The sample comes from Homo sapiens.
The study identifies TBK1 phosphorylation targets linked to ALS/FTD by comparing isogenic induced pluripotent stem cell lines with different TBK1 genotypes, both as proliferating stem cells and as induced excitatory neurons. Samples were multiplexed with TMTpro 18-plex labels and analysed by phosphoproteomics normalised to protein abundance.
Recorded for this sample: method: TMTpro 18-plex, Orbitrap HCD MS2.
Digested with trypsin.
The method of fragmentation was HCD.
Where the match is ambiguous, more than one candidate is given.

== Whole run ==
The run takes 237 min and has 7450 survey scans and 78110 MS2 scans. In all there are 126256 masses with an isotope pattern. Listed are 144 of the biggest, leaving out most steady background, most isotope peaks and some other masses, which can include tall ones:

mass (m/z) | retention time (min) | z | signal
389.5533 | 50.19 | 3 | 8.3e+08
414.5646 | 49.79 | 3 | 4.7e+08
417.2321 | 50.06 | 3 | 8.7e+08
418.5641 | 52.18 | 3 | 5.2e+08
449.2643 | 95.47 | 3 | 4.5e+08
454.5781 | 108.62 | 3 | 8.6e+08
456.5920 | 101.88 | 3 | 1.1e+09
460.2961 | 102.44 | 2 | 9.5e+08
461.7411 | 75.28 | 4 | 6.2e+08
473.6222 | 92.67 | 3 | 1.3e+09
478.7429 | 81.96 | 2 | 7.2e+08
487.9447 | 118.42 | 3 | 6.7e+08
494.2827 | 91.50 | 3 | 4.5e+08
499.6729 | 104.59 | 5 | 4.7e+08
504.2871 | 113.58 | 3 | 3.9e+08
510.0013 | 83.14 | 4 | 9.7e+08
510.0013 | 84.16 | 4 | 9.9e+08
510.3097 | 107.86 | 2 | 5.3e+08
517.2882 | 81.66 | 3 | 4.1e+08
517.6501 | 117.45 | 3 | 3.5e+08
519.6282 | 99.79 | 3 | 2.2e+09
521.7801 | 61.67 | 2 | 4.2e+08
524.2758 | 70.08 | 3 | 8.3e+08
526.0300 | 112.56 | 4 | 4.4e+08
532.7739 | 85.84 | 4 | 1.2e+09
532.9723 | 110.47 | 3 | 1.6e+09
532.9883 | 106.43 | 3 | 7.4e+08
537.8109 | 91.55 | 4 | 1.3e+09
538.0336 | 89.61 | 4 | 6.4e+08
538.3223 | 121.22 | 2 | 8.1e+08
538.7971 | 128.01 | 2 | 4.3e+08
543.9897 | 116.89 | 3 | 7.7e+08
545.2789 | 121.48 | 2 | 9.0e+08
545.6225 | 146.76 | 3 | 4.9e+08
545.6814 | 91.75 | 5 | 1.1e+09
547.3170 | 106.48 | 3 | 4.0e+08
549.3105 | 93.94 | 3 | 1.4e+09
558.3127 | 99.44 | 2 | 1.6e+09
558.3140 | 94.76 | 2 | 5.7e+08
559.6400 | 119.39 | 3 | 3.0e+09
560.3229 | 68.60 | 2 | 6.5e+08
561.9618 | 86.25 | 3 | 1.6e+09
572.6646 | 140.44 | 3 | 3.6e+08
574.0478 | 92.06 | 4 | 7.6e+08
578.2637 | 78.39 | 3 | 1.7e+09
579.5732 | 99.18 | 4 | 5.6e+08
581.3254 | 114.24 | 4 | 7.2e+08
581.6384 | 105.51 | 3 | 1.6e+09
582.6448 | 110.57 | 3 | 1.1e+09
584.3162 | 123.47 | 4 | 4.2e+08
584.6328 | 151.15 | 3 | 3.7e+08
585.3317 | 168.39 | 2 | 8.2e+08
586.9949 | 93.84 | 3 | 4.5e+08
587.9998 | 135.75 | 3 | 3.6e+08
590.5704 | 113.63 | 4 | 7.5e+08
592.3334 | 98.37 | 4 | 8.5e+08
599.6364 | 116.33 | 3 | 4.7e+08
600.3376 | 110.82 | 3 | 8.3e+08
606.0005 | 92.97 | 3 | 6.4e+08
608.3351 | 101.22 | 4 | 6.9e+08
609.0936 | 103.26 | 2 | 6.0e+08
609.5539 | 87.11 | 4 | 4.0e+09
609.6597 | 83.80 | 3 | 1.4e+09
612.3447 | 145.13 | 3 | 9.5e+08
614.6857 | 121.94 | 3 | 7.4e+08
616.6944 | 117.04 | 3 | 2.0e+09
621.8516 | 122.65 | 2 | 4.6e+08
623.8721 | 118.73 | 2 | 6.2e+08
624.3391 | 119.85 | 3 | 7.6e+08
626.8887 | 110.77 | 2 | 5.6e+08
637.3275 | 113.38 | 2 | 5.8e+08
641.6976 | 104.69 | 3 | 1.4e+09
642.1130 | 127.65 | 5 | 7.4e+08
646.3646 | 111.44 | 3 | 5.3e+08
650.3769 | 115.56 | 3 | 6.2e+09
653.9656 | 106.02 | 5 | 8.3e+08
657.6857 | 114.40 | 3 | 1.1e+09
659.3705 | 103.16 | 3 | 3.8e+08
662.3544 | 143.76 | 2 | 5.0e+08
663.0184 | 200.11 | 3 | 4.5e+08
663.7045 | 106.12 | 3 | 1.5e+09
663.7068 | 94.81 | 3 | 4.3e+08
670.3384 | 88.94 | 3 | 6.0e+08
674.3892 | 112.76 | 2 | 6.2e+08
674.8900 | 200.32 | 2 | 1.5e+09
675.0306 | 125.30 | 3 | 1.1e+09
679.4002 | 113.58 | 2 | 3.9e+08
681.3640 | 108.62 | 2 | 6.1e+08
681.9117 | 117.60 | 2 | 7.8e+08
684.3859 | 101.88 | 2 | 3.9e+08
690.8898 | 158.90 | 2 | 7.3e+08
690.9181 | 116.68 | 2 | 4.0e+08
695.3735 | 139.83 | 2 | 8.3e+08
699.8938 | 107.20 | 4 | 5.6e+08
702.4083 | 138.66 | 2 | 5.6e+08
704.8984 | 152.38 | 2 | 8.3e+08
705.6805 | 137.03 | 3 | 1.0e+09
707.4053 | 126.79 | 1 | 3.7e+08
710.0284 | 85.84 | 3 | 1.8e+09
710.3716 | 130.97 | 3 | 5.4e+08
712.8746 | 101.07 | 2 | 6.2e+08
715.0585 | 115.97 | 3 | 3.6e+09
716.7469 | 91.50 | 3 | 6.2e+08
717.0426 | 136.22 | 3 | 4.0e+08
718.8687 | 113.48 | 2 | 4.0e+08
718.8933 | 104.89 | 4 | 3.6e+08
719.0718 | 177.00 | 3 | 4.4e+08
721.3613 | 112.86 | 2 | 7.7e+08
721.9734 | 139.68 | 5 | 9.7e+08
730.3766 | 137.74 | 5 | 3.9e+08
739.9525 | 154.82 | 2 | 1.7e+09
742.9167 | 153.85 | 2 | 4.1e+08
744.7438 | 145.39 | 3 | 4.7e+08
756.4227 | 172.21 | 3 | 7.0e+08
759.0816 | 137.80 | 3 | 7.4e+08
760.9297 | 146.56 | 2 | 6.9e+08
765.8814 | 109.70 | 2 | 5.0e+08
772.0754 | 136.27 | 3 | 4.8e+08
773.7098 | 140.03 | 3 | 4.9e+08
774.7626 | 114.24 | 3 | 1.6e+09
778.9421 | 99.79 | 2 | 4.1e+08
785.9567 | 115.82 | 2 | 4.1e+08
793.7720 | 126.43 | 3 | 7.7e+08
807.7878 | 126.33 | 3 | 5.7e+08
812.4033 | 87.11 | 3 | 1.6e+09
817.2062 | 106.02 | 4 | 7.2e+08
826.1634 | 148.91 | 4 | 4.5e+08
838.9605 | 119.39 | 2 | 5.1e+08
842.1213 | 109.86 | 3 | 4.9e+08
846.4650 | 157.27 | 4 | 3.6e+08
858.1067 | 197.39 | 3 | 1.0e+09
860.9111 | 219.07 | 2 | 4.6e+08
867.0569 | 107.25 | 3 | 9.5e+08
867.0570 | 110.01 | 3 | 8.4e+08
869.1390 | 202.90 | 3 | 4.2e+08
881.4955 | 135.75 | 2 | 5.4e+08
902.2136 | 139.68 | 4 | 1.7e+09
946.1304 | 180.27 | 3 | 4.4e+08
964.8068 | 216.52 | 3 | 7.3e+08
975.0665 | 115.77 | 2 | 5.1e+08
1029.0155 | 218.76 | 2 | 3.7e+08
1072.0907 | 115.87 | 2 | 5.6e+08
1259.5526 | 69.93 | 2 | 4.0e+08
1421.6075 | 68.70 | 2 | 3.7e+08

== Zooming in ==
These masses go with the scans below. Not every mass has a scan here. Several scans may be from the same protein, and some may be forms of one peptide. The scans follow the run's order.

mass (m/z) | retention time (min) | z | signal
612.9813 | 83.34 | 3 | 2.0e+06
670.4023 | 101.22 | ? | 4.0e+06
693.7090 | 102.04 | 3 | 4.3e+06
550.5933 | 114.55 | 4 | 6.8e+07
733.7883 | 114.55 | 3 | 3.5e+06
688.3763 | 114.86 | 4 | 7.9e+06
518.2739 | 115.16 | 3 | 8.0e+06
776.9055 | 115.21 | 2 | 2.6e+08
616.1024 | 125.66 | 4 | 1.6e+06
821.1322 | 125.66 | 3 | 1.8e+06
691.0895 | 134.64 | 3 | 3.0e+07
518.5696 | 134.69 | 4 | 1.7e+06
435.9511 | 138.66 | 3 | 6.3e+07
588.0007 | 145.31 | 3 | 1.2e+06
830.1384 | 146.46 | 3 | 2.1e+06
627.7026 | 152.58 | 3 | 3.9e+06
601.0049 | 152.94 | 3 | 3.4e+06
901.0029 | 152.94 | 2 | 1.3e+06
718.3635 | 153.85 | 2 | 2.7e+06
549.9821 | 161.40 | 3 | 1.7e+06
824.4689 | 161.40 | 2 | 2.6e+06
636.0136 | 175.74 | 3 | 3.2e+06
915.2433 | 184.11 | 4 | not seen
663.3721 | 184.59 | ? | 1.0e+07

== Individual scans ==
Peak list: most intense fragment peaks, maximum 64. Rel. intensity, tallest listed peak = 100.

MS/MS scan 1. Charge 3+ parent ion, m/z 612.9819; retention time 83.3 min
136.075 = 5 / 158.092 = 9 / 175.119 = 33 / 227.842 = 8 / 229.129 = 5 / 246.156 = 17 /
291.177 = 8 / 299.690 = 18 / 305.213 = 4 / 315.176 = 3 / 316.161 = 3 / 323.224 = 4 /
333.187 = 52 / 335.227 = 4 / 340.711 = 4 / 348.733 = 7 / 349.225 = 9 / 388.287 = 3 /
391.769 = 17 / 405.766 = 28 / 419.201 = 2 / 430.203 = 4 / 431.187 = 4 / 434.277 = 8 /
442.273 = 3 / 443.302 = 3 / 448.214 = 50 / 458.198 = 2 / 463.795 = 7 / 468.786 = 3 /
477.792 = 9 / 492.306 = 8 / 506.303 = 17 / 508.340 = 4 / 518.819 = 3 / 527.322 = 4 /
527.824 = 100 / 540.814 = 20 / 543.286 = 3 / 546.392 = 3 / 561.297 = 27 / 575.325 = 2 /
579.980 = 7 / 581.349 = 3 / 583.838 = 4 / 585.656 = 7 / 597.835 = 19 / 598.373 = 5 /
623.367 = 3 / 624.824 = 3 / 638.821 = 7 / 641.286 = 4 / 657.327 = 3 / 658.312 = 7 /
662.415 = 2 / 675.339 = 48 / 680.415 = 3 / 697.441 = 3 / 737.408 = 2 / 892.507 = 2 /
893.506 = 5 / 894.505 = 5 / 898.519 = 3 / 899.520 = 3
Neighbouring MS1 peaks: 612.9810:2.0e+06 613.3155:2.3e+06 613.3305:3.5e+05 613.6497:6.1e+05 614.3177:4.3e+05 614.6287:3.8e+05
Candidates, best first:
1) (+304.21)-HRVIGSGC(+47.98)NLDSAR (probable, 90%)
Source protein: L-lactate dehydrogenase B chain (LDHB, P07195)
Peaks accounted for:
mz,ion
158.092,y1-NH3
175.119,y1
229.129,y2-NH3
246.156,y2
291.177,b2-NH3^2
299.690,b2^2
305.213,tag ion
315.176,y3-H2O
316.161,y3-NH3
333.187,y3
340.711,b3-NH3^2
349.225,b3^2
405.766,b4^2
430.203,y4-H2O
431.187,y4-NH3
434.277,b5^2
442.273,b1
448.214,y4
468.786,b6-H2O^2
477.792,b6^2
506.303,b7^2
543.286,y5-H2O
561.297,y5
581.349,b2-NH3
598.373,b2
638.821,b9^2
657.327,y6-H2O
658.312,y6-NH3
675.339,y6
680.415,b3-NH3
697.441,b3

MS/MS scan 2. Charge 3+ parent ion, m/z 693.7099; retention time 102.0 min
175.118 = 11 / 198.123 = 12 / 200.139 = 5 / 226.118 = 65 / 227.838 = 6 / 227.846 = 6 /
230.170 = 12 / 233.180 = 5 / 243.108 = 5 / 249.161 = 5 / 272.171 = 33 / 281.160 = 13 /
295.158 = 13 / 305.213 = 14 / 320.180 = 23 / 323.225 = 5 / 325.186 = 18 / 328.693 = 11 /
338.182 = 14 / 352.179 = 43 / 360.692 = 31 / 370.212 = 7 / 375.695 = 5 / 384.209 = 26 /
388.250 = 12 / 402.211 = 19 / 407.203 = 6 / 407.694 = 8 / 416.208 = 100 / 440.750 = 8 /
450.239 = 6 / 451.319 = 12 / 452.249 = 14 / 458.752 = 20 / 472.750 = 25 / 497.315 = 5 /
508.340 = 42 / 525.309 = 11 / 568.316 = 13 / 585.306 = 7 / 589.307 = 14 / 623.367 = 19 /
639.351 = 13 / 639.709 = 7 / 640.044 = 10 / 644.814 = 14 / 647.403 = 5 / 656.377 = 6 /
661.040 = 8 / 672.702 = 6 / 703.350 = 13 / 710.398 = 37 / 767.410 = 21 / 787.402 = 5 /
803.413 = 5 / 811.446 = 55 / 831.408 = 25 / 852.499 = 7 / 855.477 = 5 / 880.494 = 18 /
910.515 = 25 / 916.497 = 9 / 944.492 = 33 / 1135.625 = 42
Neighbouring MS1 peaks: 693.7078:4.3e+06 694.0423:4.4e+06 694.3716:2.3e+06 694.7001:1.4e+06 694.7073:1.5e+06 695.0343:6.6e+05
Candidates, best first:
1) (+304.21)-M(+15.99)HNQIPQVTSDGK(+304.21) (confident, 99%)
Source protein: ATP-dependent RNA helicase DDX1 (DDX1, Q92499)
Peaks accounted for:
mz,ion
198.123,internal PQ-CO
226.118,internal PQ
243.108,internal NQ
295.158,b2^2
305.213,tag ion
325.186,internal PQV
352.179,b3^2
407.203,b4-H2O^2
407.694,b4-NH3^2
416.208,b4^2
451.319,y1
452.249,b1
472.750,b5^2
508.340,y2
525.309,b2-CH4SO
568.316,y8^2
585.306,b7^2
589.307,b2
623.367,y3
639.351,b3-CH4SO
703.350,b3
710.398,y4
767.410,b4-CH4SO
803.413,a4
811.446,y5
831.408,b4
880.494,b5-CH4SO
910.515,y6
916.497,a5
944.492,b5
1135.625,y8

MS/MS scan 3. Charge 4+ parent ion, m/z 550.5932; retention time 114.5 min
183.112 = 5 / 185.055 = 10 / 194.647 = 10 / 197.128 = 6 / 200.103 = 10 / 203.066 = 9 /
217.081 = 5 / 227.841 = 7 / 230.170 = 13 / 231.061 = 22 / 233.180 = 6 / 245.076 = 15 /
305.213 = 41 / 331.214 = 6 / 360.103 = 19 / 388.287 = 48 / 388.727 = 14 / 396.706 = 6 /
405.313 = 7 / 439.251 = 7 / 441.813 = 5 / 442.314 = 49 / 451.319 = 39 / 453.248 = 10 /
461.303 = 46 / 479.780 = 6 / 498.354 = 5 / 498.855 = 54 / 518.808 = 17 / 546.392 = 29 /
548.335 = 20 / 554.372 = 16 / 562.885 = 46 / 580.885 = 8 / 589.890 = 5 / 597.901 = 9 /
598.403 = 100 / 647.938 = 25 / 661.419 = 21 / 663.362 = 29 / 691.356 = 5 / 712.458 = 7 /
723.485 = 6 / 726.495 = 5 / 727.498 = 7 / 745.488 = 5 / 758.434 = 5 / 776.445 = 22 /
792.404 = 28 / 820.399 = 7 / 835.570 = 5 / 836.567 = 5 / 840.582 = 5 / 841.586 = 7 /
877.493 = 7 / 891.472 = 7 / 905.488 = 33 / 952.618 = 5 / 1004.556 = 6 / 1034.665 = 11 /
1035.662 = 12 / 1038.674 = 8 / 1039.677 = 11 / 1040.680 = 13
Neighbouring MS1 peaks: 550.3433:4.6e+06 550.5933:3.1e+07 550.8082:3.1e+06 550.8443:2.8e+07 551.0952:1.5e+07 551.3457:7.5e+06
Candidates, best first:
1) LK(+304.21)DDEVAQLK(+304.21)K(+304.21) (confident, 99%)
Source protein: L-lactate dehydrogenase B chain (LDHB, P07195)
Peaks accounted for:
mz,ion
200.103,internal AQ
203.066,internal DD-CO
217.081,internal DE-CO
231.061,internal DD
245.076,internal DE
305.213,tag ion
331.214,b3^2
360.103,internal DDE
388.727,b4^2
442.314,y2^2
451.319,y1
453.248,b5^2
498.855,y3^2
546.392,b2
548.335,internal K(+304.21)D
554.372,y4-NH3^2
562.885,y4^2
589.890,y5-NH3^2
598.403,y5^2
647.938,y6^2
661.419,b3
663.362,internal K(+304.21)DD
712.458,y7^2
745.488,internal AQLK(+304.21)
758.434,b4-H2O
776.445,b4
792.404,internal K(+304.21)DDE
877.493,a5
905.488,b5
1004.556,b6

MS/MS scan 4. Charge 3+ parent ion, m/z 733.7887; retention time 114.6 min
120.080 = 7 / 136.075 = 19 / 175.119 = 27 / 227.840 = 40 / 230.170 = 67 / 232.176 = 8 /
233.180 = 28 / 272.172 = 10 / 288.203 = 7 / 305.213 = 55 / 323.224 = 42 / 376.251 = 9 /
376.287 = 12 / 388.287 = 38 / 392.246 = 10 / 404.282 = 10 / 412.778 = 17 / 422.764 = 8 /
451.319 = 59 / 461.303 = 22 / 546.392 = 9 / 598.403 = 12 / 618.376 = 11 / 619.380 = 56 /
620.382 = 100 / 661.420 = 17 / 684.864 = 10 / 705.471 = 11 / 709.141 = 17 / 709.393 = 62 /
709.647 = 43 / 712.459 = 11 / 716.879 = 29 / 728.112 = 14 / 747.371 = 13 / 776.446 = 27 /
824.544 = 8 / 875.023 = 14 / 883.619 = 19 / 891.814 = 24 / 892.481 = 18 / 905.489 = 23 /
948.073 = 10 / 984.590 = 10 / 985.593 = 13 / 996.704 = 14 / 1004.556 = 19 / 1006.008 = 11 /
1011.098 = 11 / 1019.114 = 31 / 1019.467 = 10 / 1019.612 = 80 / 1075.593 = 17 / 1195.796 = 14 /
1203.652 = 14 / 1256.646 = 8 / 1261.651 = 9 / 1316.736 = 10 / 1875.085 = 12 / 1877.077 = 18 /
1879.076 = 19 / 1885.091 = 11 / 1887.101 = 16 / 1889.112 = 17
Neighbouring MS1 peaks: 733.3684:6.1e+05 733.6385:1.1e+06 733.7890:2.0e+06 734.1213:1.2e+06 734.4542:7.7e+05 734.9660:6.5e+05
The same neutral mass as scan 3, in a different charge state and at about the same time. The peaks in common include scan 3's b2, b3, b4, b5, b6, y1, y5^2 and y7^2.
Candidates, best first:
1) LK(+304.21)DDEVAQLK(+304.21)K(+304.21) (confident, 99%)
Source protein: L-lactate dehydrogenase B chain (LDHB, P07195)
Peaks accounted for:
mz,ion
305.213,tag ion
451.319,y1
546.392,b2
598.403,y5^2
661.420,b3
712.459,y7^2
728.112,precursor-NH3^3
776.446,b4
875.023,b10^2
883.619,y2
905.489,b5
996.704,y3
1004.556,b6
1075.593,b7
1195.796,y5
1203.652,b8
1316.736,b9

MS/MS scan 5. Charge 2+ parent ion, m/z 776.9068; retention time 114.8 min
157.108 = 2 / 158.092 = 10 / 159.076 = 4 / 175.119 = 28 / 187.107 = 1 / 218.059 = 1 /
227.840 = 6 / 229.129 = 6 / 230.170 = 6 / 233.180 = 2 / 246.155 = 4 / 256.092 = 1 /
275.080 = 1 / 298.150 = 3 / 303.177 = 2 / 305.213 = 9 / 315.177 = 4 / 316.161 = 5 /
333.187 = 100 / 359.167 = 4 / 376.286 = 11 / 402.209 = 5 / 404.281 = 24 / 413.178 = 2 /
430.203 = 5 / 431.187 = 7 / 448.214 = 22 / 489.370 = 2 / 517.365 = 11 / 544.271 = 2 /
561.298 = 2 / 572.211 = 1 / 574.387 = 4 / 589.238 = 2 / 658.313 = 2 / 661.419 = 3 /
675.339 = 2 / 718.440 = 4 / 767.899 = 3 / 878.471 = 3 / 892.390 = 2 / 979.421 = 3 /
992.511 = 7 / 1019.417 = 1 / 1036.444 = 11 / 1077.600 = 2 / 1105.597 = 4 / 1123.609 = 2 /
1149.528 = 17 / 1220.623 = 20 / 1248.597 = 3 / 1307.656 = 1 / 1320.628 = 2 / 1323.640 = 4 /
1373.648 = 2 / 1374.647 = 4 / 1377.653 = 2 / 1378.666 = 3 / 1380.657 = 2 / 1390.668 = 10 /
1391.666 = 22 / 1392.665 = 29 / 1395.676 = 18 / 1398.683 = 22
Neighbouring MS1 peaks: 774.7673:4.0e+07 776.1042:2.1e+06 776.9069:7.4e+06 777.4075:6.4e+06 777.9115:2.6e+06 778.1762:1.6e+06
Against scan 1, the neutral mass is about 284.12 Da lighter. Recurring here: scan 1's y1, y2, y3, y4, y5 and y6.
Candidates, best first:
1) (+304.21)-VIGSGC(+57.02)NLDSAR (confident, 99%)
Source protein: L-lactate dehydrogenase B chain (LDHB, P07195) (or a close relative)
Peaks accounted for:
mz,ion
157.108,y1-H2O
158.092,y1-NH3
159.076,internal SA
175.119,y1
218.059,internal GC(+57.02)
229.129,y2-NH3
246.155,y2
275.080,internal C(+57.02)N
305.213,tag ion
315.177,y3-H2O
316.161,y3-NH3
333.187,y3
376.286,a1
404.281,b1
430.203,y4-H2O
431.187,y4-NH3
448.214,y4
489.370,a2
517.365,b2
544.271,y5-NH3
561.298,y5
574.387,b3
658.313,y6-NH3
661.419,b4
675.339,y6
718.440,b5
767.899,precursor-H2O^2
878.471,b6
892.390,y8
979.421,y9
992.511,b7
1019.417,y10-NH3
1036.444,y10
1077.600,a8
1105.597,b8
1149.528,y11
1220.623,b9
1307.656,b10

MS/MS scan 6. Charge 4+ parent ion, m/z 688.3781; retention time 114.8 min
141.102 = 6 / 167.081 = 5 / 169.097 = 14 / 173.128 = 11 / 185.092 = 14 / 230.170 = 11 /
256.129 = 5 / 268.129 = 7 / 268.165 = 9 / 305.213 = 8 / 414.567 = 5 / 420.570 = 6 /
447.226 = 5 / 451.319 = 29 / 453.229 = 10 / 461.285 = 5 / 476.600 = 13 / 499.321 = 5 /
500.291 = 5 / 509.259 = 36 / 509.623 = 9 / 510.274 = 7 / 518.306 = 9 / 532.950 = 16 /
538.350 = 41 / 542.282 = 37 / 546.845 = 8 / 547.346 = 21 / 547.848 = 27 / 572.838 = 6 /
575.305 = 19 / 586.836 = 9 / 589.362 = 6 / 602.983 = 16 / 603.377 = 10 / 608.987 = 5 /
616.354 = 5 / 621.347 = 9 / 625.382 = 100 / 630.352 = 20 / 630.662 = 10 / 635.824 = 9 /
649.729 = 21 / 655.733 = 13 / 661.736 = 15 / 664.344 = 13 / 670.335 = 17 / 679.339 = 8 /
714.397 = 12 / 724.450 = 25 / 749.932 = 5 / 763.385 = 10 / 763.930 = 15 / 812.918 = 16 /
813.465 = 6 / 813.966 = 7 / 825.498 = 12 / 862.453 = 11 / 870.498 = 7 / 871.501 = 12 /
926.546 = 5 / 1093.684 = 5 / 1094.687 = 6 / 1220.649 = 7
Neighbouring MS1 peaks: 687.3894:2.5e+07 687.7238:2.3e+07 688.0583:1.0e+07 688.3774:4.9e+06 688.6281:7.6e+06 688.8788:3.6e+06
Candidates, best first:
1) (+304.21)-K(+304.21)S(+79.97)DNHSPAVVTTTVSSK(+304.21) (confident, 99%)
Source protein: Ankyrin repeat domain-containing protein 17 (ANKRD17, O75179)
Peaks accounted for:
mz,ion
141.102,internal PA-CO
167.081,internal SP-H2O
169.097,internal PA
185.092,internal SP
256.129,internal SPA
268.165,internal PAV
305.213,tag ion
451.319,y1
453.229,b6^3
461.285,b3-H3PO4^2
509.259,b8^3
510.274,b3^2
518.306,b4-H3PO4^2
538.350,y2
542.282,b9^3
575.305,b10^3
586.836,b5-H3PO4^2
608.987,b11^3
625.382,y3
630.352,b6-H3PO4^2
635.824,b5^2
670.335,b6-H2O^2
679.339,b6^2
714.397,b8-H3PO4^2
724.450,y4
763.385,b8^2
763.930,b9-H3PO4^2
812.918,b9^2
813.465,b10-H3PO4^2
813.966,b10-H3PO4^2 13C
825.498,y5
862.453,b10^2
926.546,y6

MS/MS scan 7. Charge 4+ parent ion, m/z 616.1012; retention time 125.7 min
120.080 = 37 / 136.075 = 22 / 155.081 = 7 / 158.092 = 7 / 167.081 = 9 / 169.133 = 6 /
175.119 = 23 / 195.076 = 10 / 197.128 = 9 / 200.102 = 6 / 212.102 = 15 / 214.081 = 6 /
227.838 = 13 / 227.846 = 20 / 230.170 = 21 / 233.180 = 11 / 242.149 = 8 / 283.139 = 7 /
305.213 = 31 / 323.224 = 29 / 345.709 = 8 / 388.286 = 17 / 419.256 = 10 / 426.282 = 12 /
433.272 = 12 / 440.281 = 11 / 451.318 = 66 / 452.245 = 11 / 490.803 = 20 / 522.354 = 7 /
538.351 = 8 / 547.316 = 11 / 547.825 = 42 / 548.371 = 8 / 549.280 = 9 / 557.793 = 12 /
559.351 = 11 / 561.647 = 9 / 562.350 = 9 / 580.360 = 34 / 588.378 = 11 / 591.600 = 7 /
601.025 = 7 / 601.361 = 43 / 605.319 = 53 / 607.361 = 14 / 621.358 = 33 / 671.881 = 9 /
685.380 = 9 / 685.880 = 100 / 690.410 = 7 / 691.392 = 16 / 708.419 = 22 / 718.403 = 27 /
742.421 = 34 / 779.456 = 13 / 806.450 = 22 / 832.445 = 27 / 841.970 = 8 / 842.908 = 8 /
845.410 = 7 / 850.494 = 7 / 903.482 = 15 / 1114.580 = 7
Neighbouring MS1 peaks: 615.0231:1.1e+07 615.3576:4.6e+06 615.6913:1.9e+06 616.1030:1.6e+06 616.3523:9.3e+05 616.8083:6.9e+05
Candidates, best first:
1) (+304.21)-NK(+304.21)ENFELQAAQEK(+304.21) (confident, 99%)
Source protein: Ankyrin repeat domain-containing protein 17 (ANKRD17, O75179)
Peaks accounted for:
mz,ion
120.080,imm. F
200.102,internal QA
242.149,internal LQ
305.213,tag ion
345.709,y3-H2O^2
419.256,b1
426.282,b2^2
451.318,y1
490.803,b3^2
547.825,b4^2
562.350,y2-H2O
580.360,y2
621.358,b5^2
685.880,b6^2
690.410,y3-H2O
691.392,y3-NH3
708.419,y3
742.421,b7^2
779.456,y4
806.450,b8^2
841.970,b9^2
850.494,y5

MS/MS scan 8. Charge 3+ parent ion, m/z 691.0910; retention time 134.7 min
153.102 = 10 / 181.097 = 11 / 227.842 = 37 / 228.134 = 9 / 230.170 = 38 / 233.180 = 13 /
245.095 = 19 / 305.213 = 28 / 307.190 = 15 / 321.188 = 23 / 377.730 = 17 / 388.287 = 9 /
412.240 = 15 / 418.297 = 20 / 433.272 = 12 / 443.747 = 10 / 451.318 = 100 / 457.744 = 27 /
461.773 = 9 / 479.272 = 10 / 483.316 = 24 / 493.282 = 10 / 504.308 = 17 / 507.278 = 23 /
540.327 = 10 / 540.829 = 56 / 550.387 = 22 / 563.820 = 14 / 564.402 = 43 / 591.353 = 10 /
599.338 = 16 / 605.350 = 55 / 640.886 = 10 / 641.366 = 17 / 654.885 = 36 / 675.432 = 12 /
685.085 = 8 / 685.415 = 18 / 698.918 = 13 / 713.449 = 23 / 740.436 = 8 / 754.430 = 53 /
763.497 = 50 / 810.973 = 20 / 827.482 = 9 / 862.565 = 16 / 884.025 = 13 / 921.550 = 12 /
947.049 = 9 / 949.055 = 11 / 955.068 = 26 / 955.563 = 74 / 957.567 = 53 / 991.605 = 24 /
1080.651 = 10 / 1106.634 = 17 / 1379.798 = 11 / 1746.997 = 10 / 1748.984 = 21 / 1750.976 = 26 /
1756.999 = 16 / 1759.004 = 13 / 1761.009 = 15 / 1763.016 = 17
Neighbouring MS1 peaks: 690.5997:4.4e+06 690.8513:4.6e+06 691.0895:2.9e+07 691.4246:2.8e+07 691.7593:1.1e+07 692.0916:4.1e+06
Relative to scan 4, this peptide measures about 128.09 Da lighter. Recurring here: scan 4's y1. Moved by the same mass, divided by the ion's charge: that scan's b2 to 418.297 (b1 here), b10^2 to 810.973 (b9^2 here).
Candidates, best first:
1) (+304.21)-LK(+304.21)DDEVAQLK(+304.21) (confident, 99%)
Source protein: L-lactate dehydrogenase B chain (LDHB, P07195)
Peaks accounted for:
mz,ion
305.213,tag ion
418.297,b1
451.318,y1
483.316,b3^2
540.829,b4^2
564.402,y2
605.350,b5^2
654.885,b6^2
675.432,y3-NH3
685.085,precursor-H2O^3
685.415,precursor-NH3^3
754.430,b8^2
763.497,y4
810.973,b9^2
827.482,y9^2
862.565,y5
991.605,y6
1080.651,b4
1106.634,y7
1379.798,b7

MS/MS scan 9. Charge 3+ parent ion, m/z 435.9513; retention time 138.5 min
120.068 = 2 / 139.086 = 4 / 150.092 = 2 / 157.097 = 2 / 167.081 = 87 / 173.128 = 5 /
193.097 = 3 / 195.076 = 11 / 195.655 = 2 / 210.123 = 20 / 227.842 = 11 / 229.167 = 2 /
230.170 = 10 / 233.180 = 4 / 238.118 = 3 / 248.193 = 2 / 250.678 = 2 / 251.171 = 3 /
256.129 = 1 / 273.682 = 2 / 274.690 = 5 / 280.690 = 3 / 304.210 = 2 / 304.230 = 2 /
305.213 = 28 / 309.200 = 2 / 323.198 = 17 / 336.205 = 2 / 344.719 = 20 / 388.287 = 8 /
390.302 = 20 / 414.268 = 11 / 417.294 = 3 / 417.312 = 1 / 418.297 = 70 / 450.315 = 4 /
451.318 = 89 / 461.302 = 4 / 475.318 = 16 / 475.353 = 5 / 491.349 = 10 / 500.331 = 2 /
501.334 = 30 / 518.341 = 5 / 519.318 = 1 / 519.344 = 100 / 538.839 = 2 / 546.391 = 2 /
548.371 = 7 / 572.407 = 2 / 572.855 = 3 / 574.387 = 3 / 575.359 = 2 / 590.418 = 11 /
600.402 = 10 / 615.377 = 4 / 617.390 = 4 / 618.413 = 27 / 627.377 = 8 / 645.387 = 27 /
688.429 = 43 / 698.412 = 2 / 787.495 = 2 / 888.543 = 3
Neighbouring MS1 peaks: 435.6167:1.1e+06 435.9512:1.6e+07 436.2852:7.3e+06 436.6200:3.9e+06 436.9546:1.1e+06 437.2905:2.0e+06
Candidates, best first:
1) (+304.21)-LTVAS(-18.01)PK(+304.21) (probable, 90%)
Source protein: Ankyrin repeat domain-containing protein 17 (ANKRD17, O75179)
Peaks accounted for:
mz,ion
139.086,internal S(-18.01)P-CO
167.081,internal S(-18.01)P
238.118,internal AS(-18.01)P
274.690,y2^2
305.213,tag ion
309.200,y3^2
336.205,y4-NH3^2
344.719,y4^2
390.302,a1
418.297,b1
451.318,y1
491.349,a2
501.334,b2-H2O
519.344,b2
548.371,y2
590.418,a3
600.402,b3-H2O
617.390,y3
618.413,b3
688.429,y4
787.495,y5
888.543,y6

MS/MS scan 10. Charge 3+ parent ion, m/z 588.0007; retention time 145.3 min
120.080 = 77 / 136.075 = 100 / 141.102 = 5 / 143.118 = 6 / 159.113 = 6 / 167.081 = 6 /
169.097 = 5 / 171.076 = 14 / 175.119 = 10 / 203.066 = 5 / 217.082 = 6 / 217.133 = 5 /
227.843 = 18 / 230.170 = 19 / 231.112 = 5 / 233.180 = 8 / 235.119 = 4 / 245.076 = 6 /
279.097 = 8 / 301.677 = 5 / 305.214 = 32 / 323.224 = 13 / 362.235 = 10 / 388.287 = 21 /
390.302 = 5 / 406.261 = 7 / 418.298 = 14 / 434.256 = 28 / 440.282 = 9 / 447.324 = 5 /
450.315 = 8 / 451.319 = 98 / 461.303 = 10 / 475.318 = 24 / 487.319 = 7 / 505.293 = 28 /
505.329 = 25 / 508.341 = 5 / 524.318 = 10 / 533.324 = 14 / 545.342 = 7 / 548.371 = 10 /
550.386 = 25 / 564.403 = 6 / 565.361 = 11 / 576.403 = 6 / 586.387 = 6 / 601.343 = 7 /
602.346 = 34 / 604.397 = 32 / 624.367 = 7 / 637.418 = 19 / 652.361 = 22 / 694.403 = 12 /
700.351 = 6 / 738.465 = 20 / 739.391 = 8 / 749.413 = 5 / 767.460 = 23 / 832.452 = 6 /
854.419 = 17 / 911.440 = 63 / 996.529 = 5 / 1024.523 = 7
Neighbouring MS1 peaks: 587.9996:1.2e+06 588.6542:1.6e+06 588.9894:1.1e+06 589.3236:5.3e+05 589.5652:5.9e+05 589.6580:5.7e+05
Candidates, best first:
1) (+304.21)-EAFSDGITSVK(+304.21) (confident, 99%)
Source protein: Asparagine synthetase [glutamine-hydrolyzing] (ASNS, P08243)
Peaks accounted for:
mz,ion
120.080,imm. F
203.066,internal SD
305.214,tag ion
406.261,a1
434.256,b1
451.319,y1
505.293,b2
550.386,y2
624.367,a3
637.418,y3
652.361,b3
738.465,y4
739.391,b4
854.419,b5
911.440,b6
996.529,a7
1024.523,b7

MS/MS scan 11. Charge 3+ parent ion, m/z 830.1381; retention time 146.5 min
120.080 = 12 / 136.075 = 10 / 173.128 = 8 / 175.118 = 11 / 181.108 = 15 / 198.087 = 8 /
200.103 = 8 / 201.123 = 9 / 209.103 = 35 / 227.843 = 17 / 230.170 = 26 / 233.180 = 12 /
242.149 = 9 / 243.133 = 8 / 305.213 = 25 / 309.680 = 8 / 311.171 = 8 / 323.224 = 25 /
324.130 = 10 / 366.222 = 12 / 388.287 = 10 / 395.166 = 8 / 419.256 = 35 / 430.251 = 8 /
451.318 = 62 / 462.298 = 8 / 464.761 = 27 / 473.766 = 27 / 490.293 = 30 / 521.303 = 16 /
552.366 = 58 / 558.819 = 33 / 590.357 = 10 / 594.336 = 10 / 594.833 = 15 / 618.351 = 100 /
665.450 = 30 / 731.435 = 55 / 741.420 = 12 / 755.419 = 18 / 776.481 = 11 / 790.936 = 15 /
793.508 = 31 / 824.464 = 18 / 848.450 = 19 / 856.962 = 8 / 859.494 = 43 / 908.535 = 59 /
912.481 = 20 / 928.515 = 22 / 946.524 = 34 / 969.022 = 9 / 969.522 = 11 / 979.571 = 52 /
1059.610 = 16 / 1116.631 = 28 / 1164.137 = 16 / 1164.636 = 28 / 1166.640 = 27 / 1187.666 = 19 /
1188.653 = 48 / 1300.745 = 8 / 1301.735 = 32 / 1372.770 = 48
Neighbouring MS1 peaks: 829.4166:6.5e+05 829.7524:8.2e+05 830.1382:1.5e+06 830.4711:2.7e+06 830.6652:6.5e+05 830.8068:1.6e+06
Candidates, best first:
1) (+304.21)-NAQLQSLELAHADQLTK(+304.21) (confident, 99%)
Source protein: Ankyrin repeat domain-containing protein 17 (ANKRD17, O75179)
Peaks accounted for:
mz,ion
173.128,internal SL-CO
181.108,internal AH-CO
200.103,internal AQ
201.123,internal SL
209.103,internal AH
242.149,internal QL
243.133,internal LE
305.213,tag ion
324.130,internal HAD
395.166,internal AHAD
419.256,b1
451.318,y1
462.298,a2
490.293,b2
552.366,y2
558.819,y7^2
590.357,a3
594.336,y8^2
594.833,y8^2 13C
618.351,b3
665.450,y3
731.435,b4
755.419,b11^2
776.481,y4-NH3
790.936,b12^2
793.508,y4
824.464,precursor-NH3^3
848.450,b13^2
859.494,b5
908.535,y5
912.481,b14^2
928.515,b6-H2O
946.524,b6
969.022,b15^2
969.522,b15^2 13C
979.571,y6
1059.610,b7
1116.631,y7
1187.666,y8
1188.653,b8
1300.745,y9
1301.735,b9
1372.770,b10

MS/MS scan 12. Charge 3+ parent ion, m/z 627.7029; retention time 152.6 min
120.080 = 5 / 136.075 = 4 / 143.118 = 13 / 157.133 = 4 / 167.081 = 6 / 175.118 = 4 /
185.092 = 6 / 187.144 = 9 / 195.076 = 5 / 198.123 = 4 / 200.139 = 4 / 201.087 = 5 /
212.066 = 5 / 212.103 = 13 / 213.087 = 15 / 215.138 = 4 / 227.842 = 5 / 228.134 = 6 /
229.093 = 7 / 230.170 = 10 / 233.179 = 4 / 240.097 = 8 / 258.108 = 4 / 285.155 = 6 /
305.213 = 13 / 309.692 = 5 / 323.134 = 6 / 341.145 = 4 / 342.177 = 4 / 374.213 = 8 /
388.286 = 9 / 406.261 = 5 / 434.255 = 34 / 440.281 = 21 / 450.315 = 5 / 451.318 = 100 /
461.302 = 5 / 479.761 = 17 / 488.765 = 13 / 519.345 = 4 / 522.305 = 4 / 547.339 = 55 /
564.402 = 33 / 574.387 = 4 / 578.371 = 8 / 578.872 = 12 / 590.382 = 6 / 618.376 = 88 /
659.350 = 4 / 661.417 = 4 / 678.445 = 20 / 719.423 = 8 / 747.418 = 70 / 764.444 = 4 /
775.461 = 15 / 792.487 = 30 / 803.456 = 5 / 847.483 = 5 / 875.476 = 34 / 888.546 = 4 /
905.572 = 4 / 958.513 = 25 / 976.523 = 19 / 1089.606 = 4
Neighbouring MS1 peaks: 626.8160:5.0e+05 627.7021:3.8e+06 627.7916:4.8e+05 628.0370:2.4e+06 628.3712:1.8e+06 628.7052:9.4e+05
Candidates, best first:
1) (+304.21)-ELAEQTLNNIK(+304.21) (confident, 99%)
Source protein: ATP-dependent RNA helicase DDX1 (DDX1, Q92499)
Peaks accounted for:
mz,ion
187.144,internal TL-CO
200.139,internal LN-CO
201.087,internal AE
215.138,internal TL
228.134,internal LN
229.093,internal NN
240.097,internal EQ-H2O
258.108,internal EQ
305.213,tag ion
342.177,internal LNN
406.261,a1
434.255,b1
451.318,y1
519.345,a2
547.339,b2
564.402,y2
590.382,a3
618.376,b3
661.417,y3-NH3
678.445,y3
719.423,a4
747.418,b4
775.461,y4-NH3
792.487,y4
847.483,a5
875.476,b5
888.546,y5-NH3
905.572,y5
958.513,b6-H2O
976.523,b6
1089.606,b7

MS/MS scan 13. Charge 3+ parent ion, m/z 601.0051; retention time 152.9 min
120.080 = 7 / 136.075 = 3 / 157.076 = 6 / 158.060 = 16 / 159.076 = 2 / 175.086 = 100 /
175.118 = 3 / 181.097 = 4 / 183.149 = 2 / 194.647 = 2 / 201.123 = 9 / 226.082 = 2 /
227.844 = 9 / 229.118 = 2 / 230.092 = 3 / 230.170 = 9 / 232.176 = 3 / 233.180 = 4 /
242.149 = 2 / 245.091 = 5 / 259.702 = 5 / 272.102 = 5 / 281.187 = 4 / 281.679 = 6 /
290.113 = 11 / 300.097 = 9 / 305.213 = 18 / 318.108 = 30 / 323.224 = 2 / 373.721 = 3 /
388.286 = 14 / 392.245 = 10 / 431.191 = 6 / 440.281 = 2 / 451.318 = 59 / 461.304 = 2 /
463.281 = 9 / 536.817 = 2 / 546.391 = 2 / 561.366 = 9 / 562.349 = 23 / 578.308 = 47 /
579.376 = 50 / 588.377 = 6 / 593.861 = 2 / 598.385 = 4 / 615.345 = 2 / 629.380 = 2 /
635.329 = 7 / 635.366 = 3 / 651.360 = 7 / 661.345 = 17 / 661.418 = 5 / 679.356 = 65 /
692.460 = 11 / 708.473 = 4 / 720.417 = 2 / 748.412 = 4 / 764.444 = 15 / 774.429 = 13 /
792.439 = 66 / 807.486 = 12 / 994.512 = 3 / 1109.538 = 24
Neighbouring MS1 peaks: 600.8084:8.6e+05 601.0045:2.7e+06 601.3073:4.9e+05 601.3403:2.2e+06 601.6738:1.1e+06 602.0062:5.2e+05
Candidates, best first:
1) (+304.21)-SADTLW(+15.99)DIQK(+304.21) (probable, 90%)
Source protein: L-lactate dehydrogenase B chain (LDHB, P07195)
Peaks accounted for:
mz,ion
201.123,internal DI-CO
229.118,internal DI
242.149,internal IQ
281.679,y2-NH3^2
290.113,internal W(+15.99)D-CO
305.213,tag ion
318.108,internal W(+15.99)D
392.245,b1
431.191,internal LW(+15.99)D
451.318,y1
463.281,b2
561.366,y2-H2O
562.349,y2-NH3
578.308,b3
579.376,y2
651.360,a4
661.345,b4-H2O
679.356,b4
692.460,y3
764.444,a5
774.429,b5-H2O
792.439,b5
807.486,y4
994.512,b6
1109.538,b7

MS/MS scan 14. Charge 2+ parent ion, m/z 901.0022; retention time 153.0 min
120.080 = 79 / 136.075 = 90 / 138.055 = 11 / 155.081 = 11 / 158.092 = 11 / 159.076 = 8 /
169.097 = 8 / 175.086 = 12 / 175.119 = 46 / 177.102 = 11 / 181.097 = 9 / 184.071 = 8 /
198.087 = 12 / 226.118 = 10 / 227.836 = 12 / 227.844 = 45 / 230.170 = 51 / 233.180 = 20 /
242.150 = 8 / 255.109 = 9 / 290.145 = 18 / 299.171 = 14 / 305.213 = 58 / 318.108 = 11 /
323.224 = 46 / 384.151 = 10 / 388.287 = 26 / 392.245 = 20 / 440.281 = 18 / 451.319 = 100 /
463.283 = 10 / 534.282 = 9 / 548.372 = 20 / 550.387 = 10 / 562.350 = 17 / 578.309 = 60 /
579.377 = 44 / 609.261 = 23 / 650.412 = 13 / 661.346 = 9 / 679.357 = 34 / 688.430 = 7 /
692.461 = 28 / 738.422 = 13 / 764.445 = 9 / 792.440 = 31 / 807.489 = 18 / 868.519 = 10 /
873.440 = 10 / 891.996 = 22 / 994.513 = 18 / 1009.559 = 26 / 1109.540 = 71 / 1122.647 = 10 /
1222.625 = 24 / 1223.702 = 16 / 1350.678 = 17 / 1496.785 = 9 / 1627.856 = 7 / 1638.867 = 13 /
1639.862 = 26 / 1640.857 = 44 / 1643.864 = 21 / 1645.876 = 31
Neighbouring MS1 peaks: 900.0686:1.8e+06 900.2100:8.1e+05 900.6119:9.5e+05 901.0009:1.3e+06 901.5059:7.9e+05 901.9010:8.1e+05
Same neutral mass as scan 13, at another charge and at about the same time. Shared peaks include that scan's b4, b5, b6, b7, y1, y2, y3 and y4.
Candidates, best first:
1) (+304.21)-SADTLW(+15.99)DIQK(+304.21) (probable, 90%)
Source protein: L-lactate dehydrogenase B chain (LDHB, P07195)
Peaks accounted for:
mz,ion
305.213,tag ion
392.245,b1
451.319,y1
463.283,b2
562.350,y2-NH3
578.309,b3
579.377,y2
661.346,b4-H2O
679.357,b4
692.461,y3
764.445,a5
792.440,b5
807.489,y4
891.996,precursor-H2O^2
994.513,b6
1009.559,y5
1109.540,b7
1122.647,y6
1222.625,b8
1223.702,y7
1350.678,b9

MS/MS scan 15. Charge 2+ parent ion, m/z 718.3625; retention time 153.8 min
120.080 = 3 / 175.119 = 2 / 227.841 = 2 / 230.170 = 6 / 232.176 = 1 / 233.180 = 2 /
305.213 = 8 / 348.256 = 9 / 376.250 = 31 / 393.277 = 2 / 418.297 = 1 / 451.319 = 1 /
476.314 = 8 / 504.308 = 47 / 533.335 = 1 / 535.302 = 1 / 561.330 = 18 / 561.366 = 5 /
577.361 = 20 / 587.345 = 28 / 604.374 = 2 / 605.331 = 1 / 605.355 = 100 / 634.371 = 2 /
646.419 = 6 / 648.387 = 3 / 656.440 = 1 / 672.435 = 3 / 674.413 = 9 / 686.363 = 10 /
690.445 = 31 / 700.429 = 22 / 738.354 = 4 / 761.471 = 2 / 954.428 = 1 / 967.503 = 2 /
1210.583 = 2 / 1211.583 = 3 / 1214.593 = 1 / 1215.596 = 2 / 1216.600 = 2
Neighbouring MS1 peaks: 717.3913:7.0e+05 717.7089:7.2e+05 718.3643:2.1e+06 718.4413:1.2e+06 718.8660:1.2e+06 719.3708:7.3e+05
Candidates, best first:
1) (+304.21)-ITDFGEFM(+15.99)R (probable, 90%)
Source protein: Integrator complex subunit 13 (INTS13, Q9NVM9)
Peaks accounted for:
mz,ion
120.080,imm. F
175.119,y1
305.213,tag ion
418.297,b1
634.371,b3
686.363,precursor-CH4SO^2
738.354,y6-CH4SO
954.428,y8-CH4SO
967.503,b6

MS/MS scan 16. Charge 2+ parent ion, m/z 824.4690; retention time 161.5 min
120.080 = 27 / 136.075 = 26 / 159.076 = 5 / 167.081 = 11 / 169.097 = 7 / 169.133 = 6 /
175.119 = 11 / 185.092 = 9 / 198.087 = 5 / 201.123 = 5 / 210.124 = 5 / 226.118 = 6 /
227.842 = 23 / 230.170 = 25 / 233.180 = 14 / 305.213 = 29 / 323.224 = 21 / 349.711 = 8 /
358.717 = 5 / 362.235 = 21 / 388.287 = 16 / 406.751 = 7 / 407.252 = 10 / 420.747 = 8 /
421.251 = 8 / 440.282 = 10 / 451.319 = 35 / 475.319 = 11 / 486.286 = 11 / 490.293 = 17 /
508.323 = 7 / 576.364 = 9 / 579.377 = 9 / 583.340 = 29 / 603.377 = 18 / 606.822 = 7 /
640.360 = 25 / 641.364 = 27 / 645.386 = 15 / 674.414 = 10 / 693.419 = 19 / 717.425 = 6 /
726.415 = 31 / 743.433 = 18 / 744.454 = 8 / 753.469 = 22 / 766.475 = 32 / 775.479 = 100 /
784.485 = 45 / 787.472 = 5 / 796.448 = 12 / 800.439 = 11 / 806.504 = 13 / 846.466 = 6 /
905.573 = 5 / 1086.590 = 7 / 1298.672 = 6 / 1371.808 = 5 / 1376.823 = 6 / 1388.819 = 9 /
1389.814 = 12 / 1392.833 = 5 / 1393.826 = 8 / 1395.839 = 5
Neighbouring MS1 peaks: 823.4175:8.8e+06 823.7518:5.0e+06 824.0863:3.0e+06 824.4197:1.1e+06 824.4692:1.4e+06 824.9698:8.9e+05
Candidates, best first:
1) (+304.21)-GLTS(+79.97)VINQK(+304.21) (confident, 98%)
Source protein: L-lactate dehydrogenase B chain (LDHB, P07195)
Peaks accounted for:
mz,ion
305.213,tag ion
362.235,b1
451.319,y1
475.319,b2
576.364,b3
579.377,y2
645.386,b4-H3PO4
693.419,y3
744.454,b5-H3PO4
775.479,precursor-H3PO4^2
806.504,y4
905.573,y5

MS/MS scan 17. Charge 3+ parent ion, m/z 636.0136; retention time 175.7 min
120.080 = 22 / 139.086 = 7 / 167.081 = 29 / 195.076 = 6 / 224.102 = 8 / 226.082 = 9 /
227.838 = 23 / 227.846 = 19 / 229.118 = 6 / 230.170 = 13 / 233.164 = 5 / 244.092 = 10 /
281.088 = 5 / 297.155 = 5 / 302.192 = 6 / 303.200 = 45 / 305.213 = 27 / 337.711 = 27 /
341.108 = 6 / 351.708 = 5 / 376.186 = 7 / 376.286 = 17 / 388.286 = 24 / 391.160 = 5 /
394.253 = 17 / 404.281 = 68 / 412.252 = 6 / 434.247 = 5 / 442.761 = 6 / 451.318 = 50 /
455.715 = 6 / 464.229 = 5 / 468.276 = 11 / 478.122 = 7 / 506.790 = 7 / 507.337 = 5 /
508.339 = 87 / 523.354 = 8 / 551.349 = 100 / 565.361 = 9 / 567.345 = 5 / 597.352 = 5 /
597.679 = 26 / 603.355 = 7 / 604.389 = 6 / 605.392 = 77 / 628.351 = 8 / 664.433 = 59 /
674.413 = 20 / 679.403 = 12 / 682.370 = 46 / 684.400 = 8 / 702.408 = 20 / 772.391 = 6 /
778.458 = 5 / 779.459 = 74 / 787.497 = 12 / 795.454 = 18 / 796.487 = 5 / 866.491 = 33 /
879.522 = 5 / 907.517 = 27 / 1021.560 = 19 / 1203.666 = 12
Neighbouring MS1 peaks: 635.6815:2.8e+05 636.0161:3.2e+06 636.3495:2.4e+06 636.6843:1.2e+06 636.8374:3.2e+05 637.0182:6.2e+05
Candidates, best first:
1) (+304.21)-VFIDQNLS(+79.97)PGK(+304.21) (confident, 99%)
Source protein: Transcription factor Dp-1 (TFDP1, Q14186)
Peaks accounted for:
mz,ion
120.080,imm. F
229.118,internal ID
244.092,internal DQ
281.088,internal LS(+79.97)
303.200,y3^2
305.213,tag ion
337.711,y4-H3PO4^2
376.186,internal FID
376.286,a1
394.253,y5-H3PO4^2
404.281,b1
451.318,y1
508.339,y2
523.354,a2
551.349,b2
603.355,precursor-H3PO4^3
605.392,y3
664.433,b3
674.413,y4-H3PO4
772.391,y4
779.459,b4
787.497,y5-H3PO4
879.522,a5
907.517,b5
1021.560,b6
1203.666,b8-H3PO4

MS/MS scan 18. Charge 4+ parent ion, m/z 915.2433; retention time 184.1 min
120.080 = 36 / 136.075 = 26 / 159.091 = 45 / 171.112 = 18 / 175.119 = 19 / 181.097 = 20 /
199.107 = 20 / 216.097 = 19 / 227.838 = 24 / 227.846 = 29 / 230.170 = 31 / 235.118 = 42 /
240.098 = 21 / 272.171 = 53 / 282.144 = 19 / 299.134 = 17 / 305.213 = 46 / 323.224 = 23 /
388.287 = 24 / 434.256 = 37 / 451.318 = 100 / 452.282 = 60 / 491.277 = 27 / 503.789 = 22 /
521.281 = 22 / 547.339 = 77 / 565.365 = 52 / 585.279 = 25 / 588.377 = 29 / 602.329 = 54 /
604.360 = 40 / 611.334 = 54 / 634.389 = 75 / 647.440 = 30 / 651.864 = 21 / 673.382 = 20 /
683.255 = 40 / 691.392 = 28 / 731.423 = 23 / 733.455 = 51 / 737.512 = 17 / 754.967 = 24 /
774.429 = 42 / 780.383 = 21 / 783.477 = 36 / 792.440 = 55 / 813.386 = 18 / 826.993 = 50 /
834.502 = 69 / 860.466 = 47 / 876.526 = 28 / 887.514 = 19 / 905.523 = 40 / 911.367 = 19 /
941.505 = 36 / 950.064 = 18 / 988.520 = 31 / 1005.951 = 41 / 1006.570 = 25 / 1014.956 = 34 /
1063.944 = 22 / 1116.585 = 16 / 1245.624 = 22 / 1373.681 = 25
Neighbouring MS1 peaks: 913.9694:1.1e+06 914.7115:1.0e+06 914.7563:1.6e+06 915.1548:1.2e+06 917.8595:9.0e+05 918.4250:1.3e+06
Candidates, best first:
1) (+304.21)-ELPSEQQEQWEAFVSGPLAETNK(+304.21)K(+304.21) (confident, 99%)
Source protein: Serine/threonine-protein phosphatase 6 regulatory subunit 1 (PPP6R1, Q9UPN7)
Peaks accounted for:
mz,ion
120.080,imm. F
159.091,imm. W
305.213,tag ion
434.256,b1
451.318,y1
547.339,b2
731.423,b4
754.967,y8^2
783.477,y9^2
826.993,y10^2
860.466,b5
876.526,y11^2
950.064,y12^2
988.520,b6
1116.585,b7
1245.624,b8
1373.681,b9

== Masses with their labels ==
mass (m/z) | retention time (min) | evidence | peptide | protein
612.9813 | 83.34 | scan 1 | (+304.21)-HRVIGSGC(+47.98)NLDSAR | LDHB
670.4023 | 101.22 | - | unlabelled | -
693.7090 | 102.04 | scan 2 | (+304.21)-M(+15.99)HNQIPQVTSDGK(+304.21) | DDX1
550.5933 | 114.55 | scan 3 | LK(+304.21)DDEVAQLK(+304.21)K(+304.21) | LDHB
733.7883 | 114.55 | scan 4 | LK(+304.21)DDEVAQLK(+304.21)K(+304.21) | LDHB
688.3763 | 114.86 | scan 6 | (+304.21)-K(+304.21)S(+79.97)DNHSPAVVTTTVSSK(+304.21) | ANKRD17
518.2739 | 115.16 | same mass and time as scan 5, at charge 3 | (+304.21)-VIGSGC(+57.02)NLDSAR | LDHB (or a close relative)
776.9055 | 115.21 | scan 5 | (+304.21)-VIGSGC(+57.02)NLDSAR | LDHB (or a close relative)
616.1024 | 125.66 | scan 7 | (+304.21)-NK(+304.21)ENFELQAAQEK(+304.21) | ANKRD17
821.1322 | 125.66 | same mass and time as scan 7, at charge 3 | (+304.21)-NK(+304.21)ENFELQAAQEK(+304.21) | ANKRD17
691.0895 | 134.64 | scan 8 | (+304.21)-LK(+304.21)DDEVAQLK(+304.21) | LDHB
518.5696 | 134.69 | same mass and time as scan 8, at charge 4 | (+304.21)-LK(+304.21)DDEVAQLK(+304.21) | LDHB
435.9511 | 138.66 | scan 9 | (+304.21)-LTVAS(-18.01)PK(+304.21) | ANKRD17
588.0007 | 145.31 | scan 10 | (+304.21)-EAFSDGITSVK(+304.21) | ASNS
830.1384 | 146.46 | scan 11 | (+304.21)-NAQLQSLELAHADQLTK(+304.21) | ANKRD17
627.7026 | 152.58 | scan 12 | (+304.21)-ELAEQTLNNIK(+304.21) | DDX1
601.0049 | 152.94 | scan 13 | (+304.21)-SADTLW(+15.99)DIQK(+304.21) | LDHB
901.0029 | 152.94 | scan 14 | (+304.21)-SADTLW(+15.99)DIQK(+304.21) | LDHB
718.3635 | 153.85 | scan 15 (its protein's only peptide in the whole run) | (+304.21)-ITDFGEFM(+15.99)R | INTS13 (rests on one peptide)
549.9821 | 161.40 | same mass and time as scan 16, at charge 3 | (+304.21)-GLTS(+79.97)VINQK(+304.21) | LDHB
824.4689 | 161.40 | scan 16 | (+304.21)-GLTS(+79.97)VINQK(+304.21) | LDHB
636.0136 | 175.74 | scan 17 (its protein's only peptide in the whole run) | (+304.21)-VFIDQNLS(+79.97)PGK(+304.21) | TFDP1 (rests on one peptide)
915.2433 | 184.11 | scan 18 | (+304.21)-ELPSEQQEQWEAFVSGPLAETNK(+304.21)K(+304.21) | PPP6R1
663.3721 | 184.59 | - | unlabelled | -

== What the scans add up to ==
- Scans 1, 3, 4, 5, 8, 13, 14 and 16: 6 peptides of L-lactate dehydrogenase B chain (LDHB, P07195). These scans cover residues 157-170 and 300-329 of its 334 residues. 1 of the peptides could also come from a close relative.
- Scans 2 and 12: 2 peptides of ATP-dependent RNA helicase DDX1 (DDX1, Q92499). These scans cover residues 297-307 and 387-399 of its 740 residues.
- Scans 6, 7, 9 and 11: 4 peptides of Ankyrin repeat domain-containing protein 17 (ANKRD17, O75179). These scans cover residues 829-845, 1506-1518, 1634-1650 and 1705-1711 of its 2603 residues.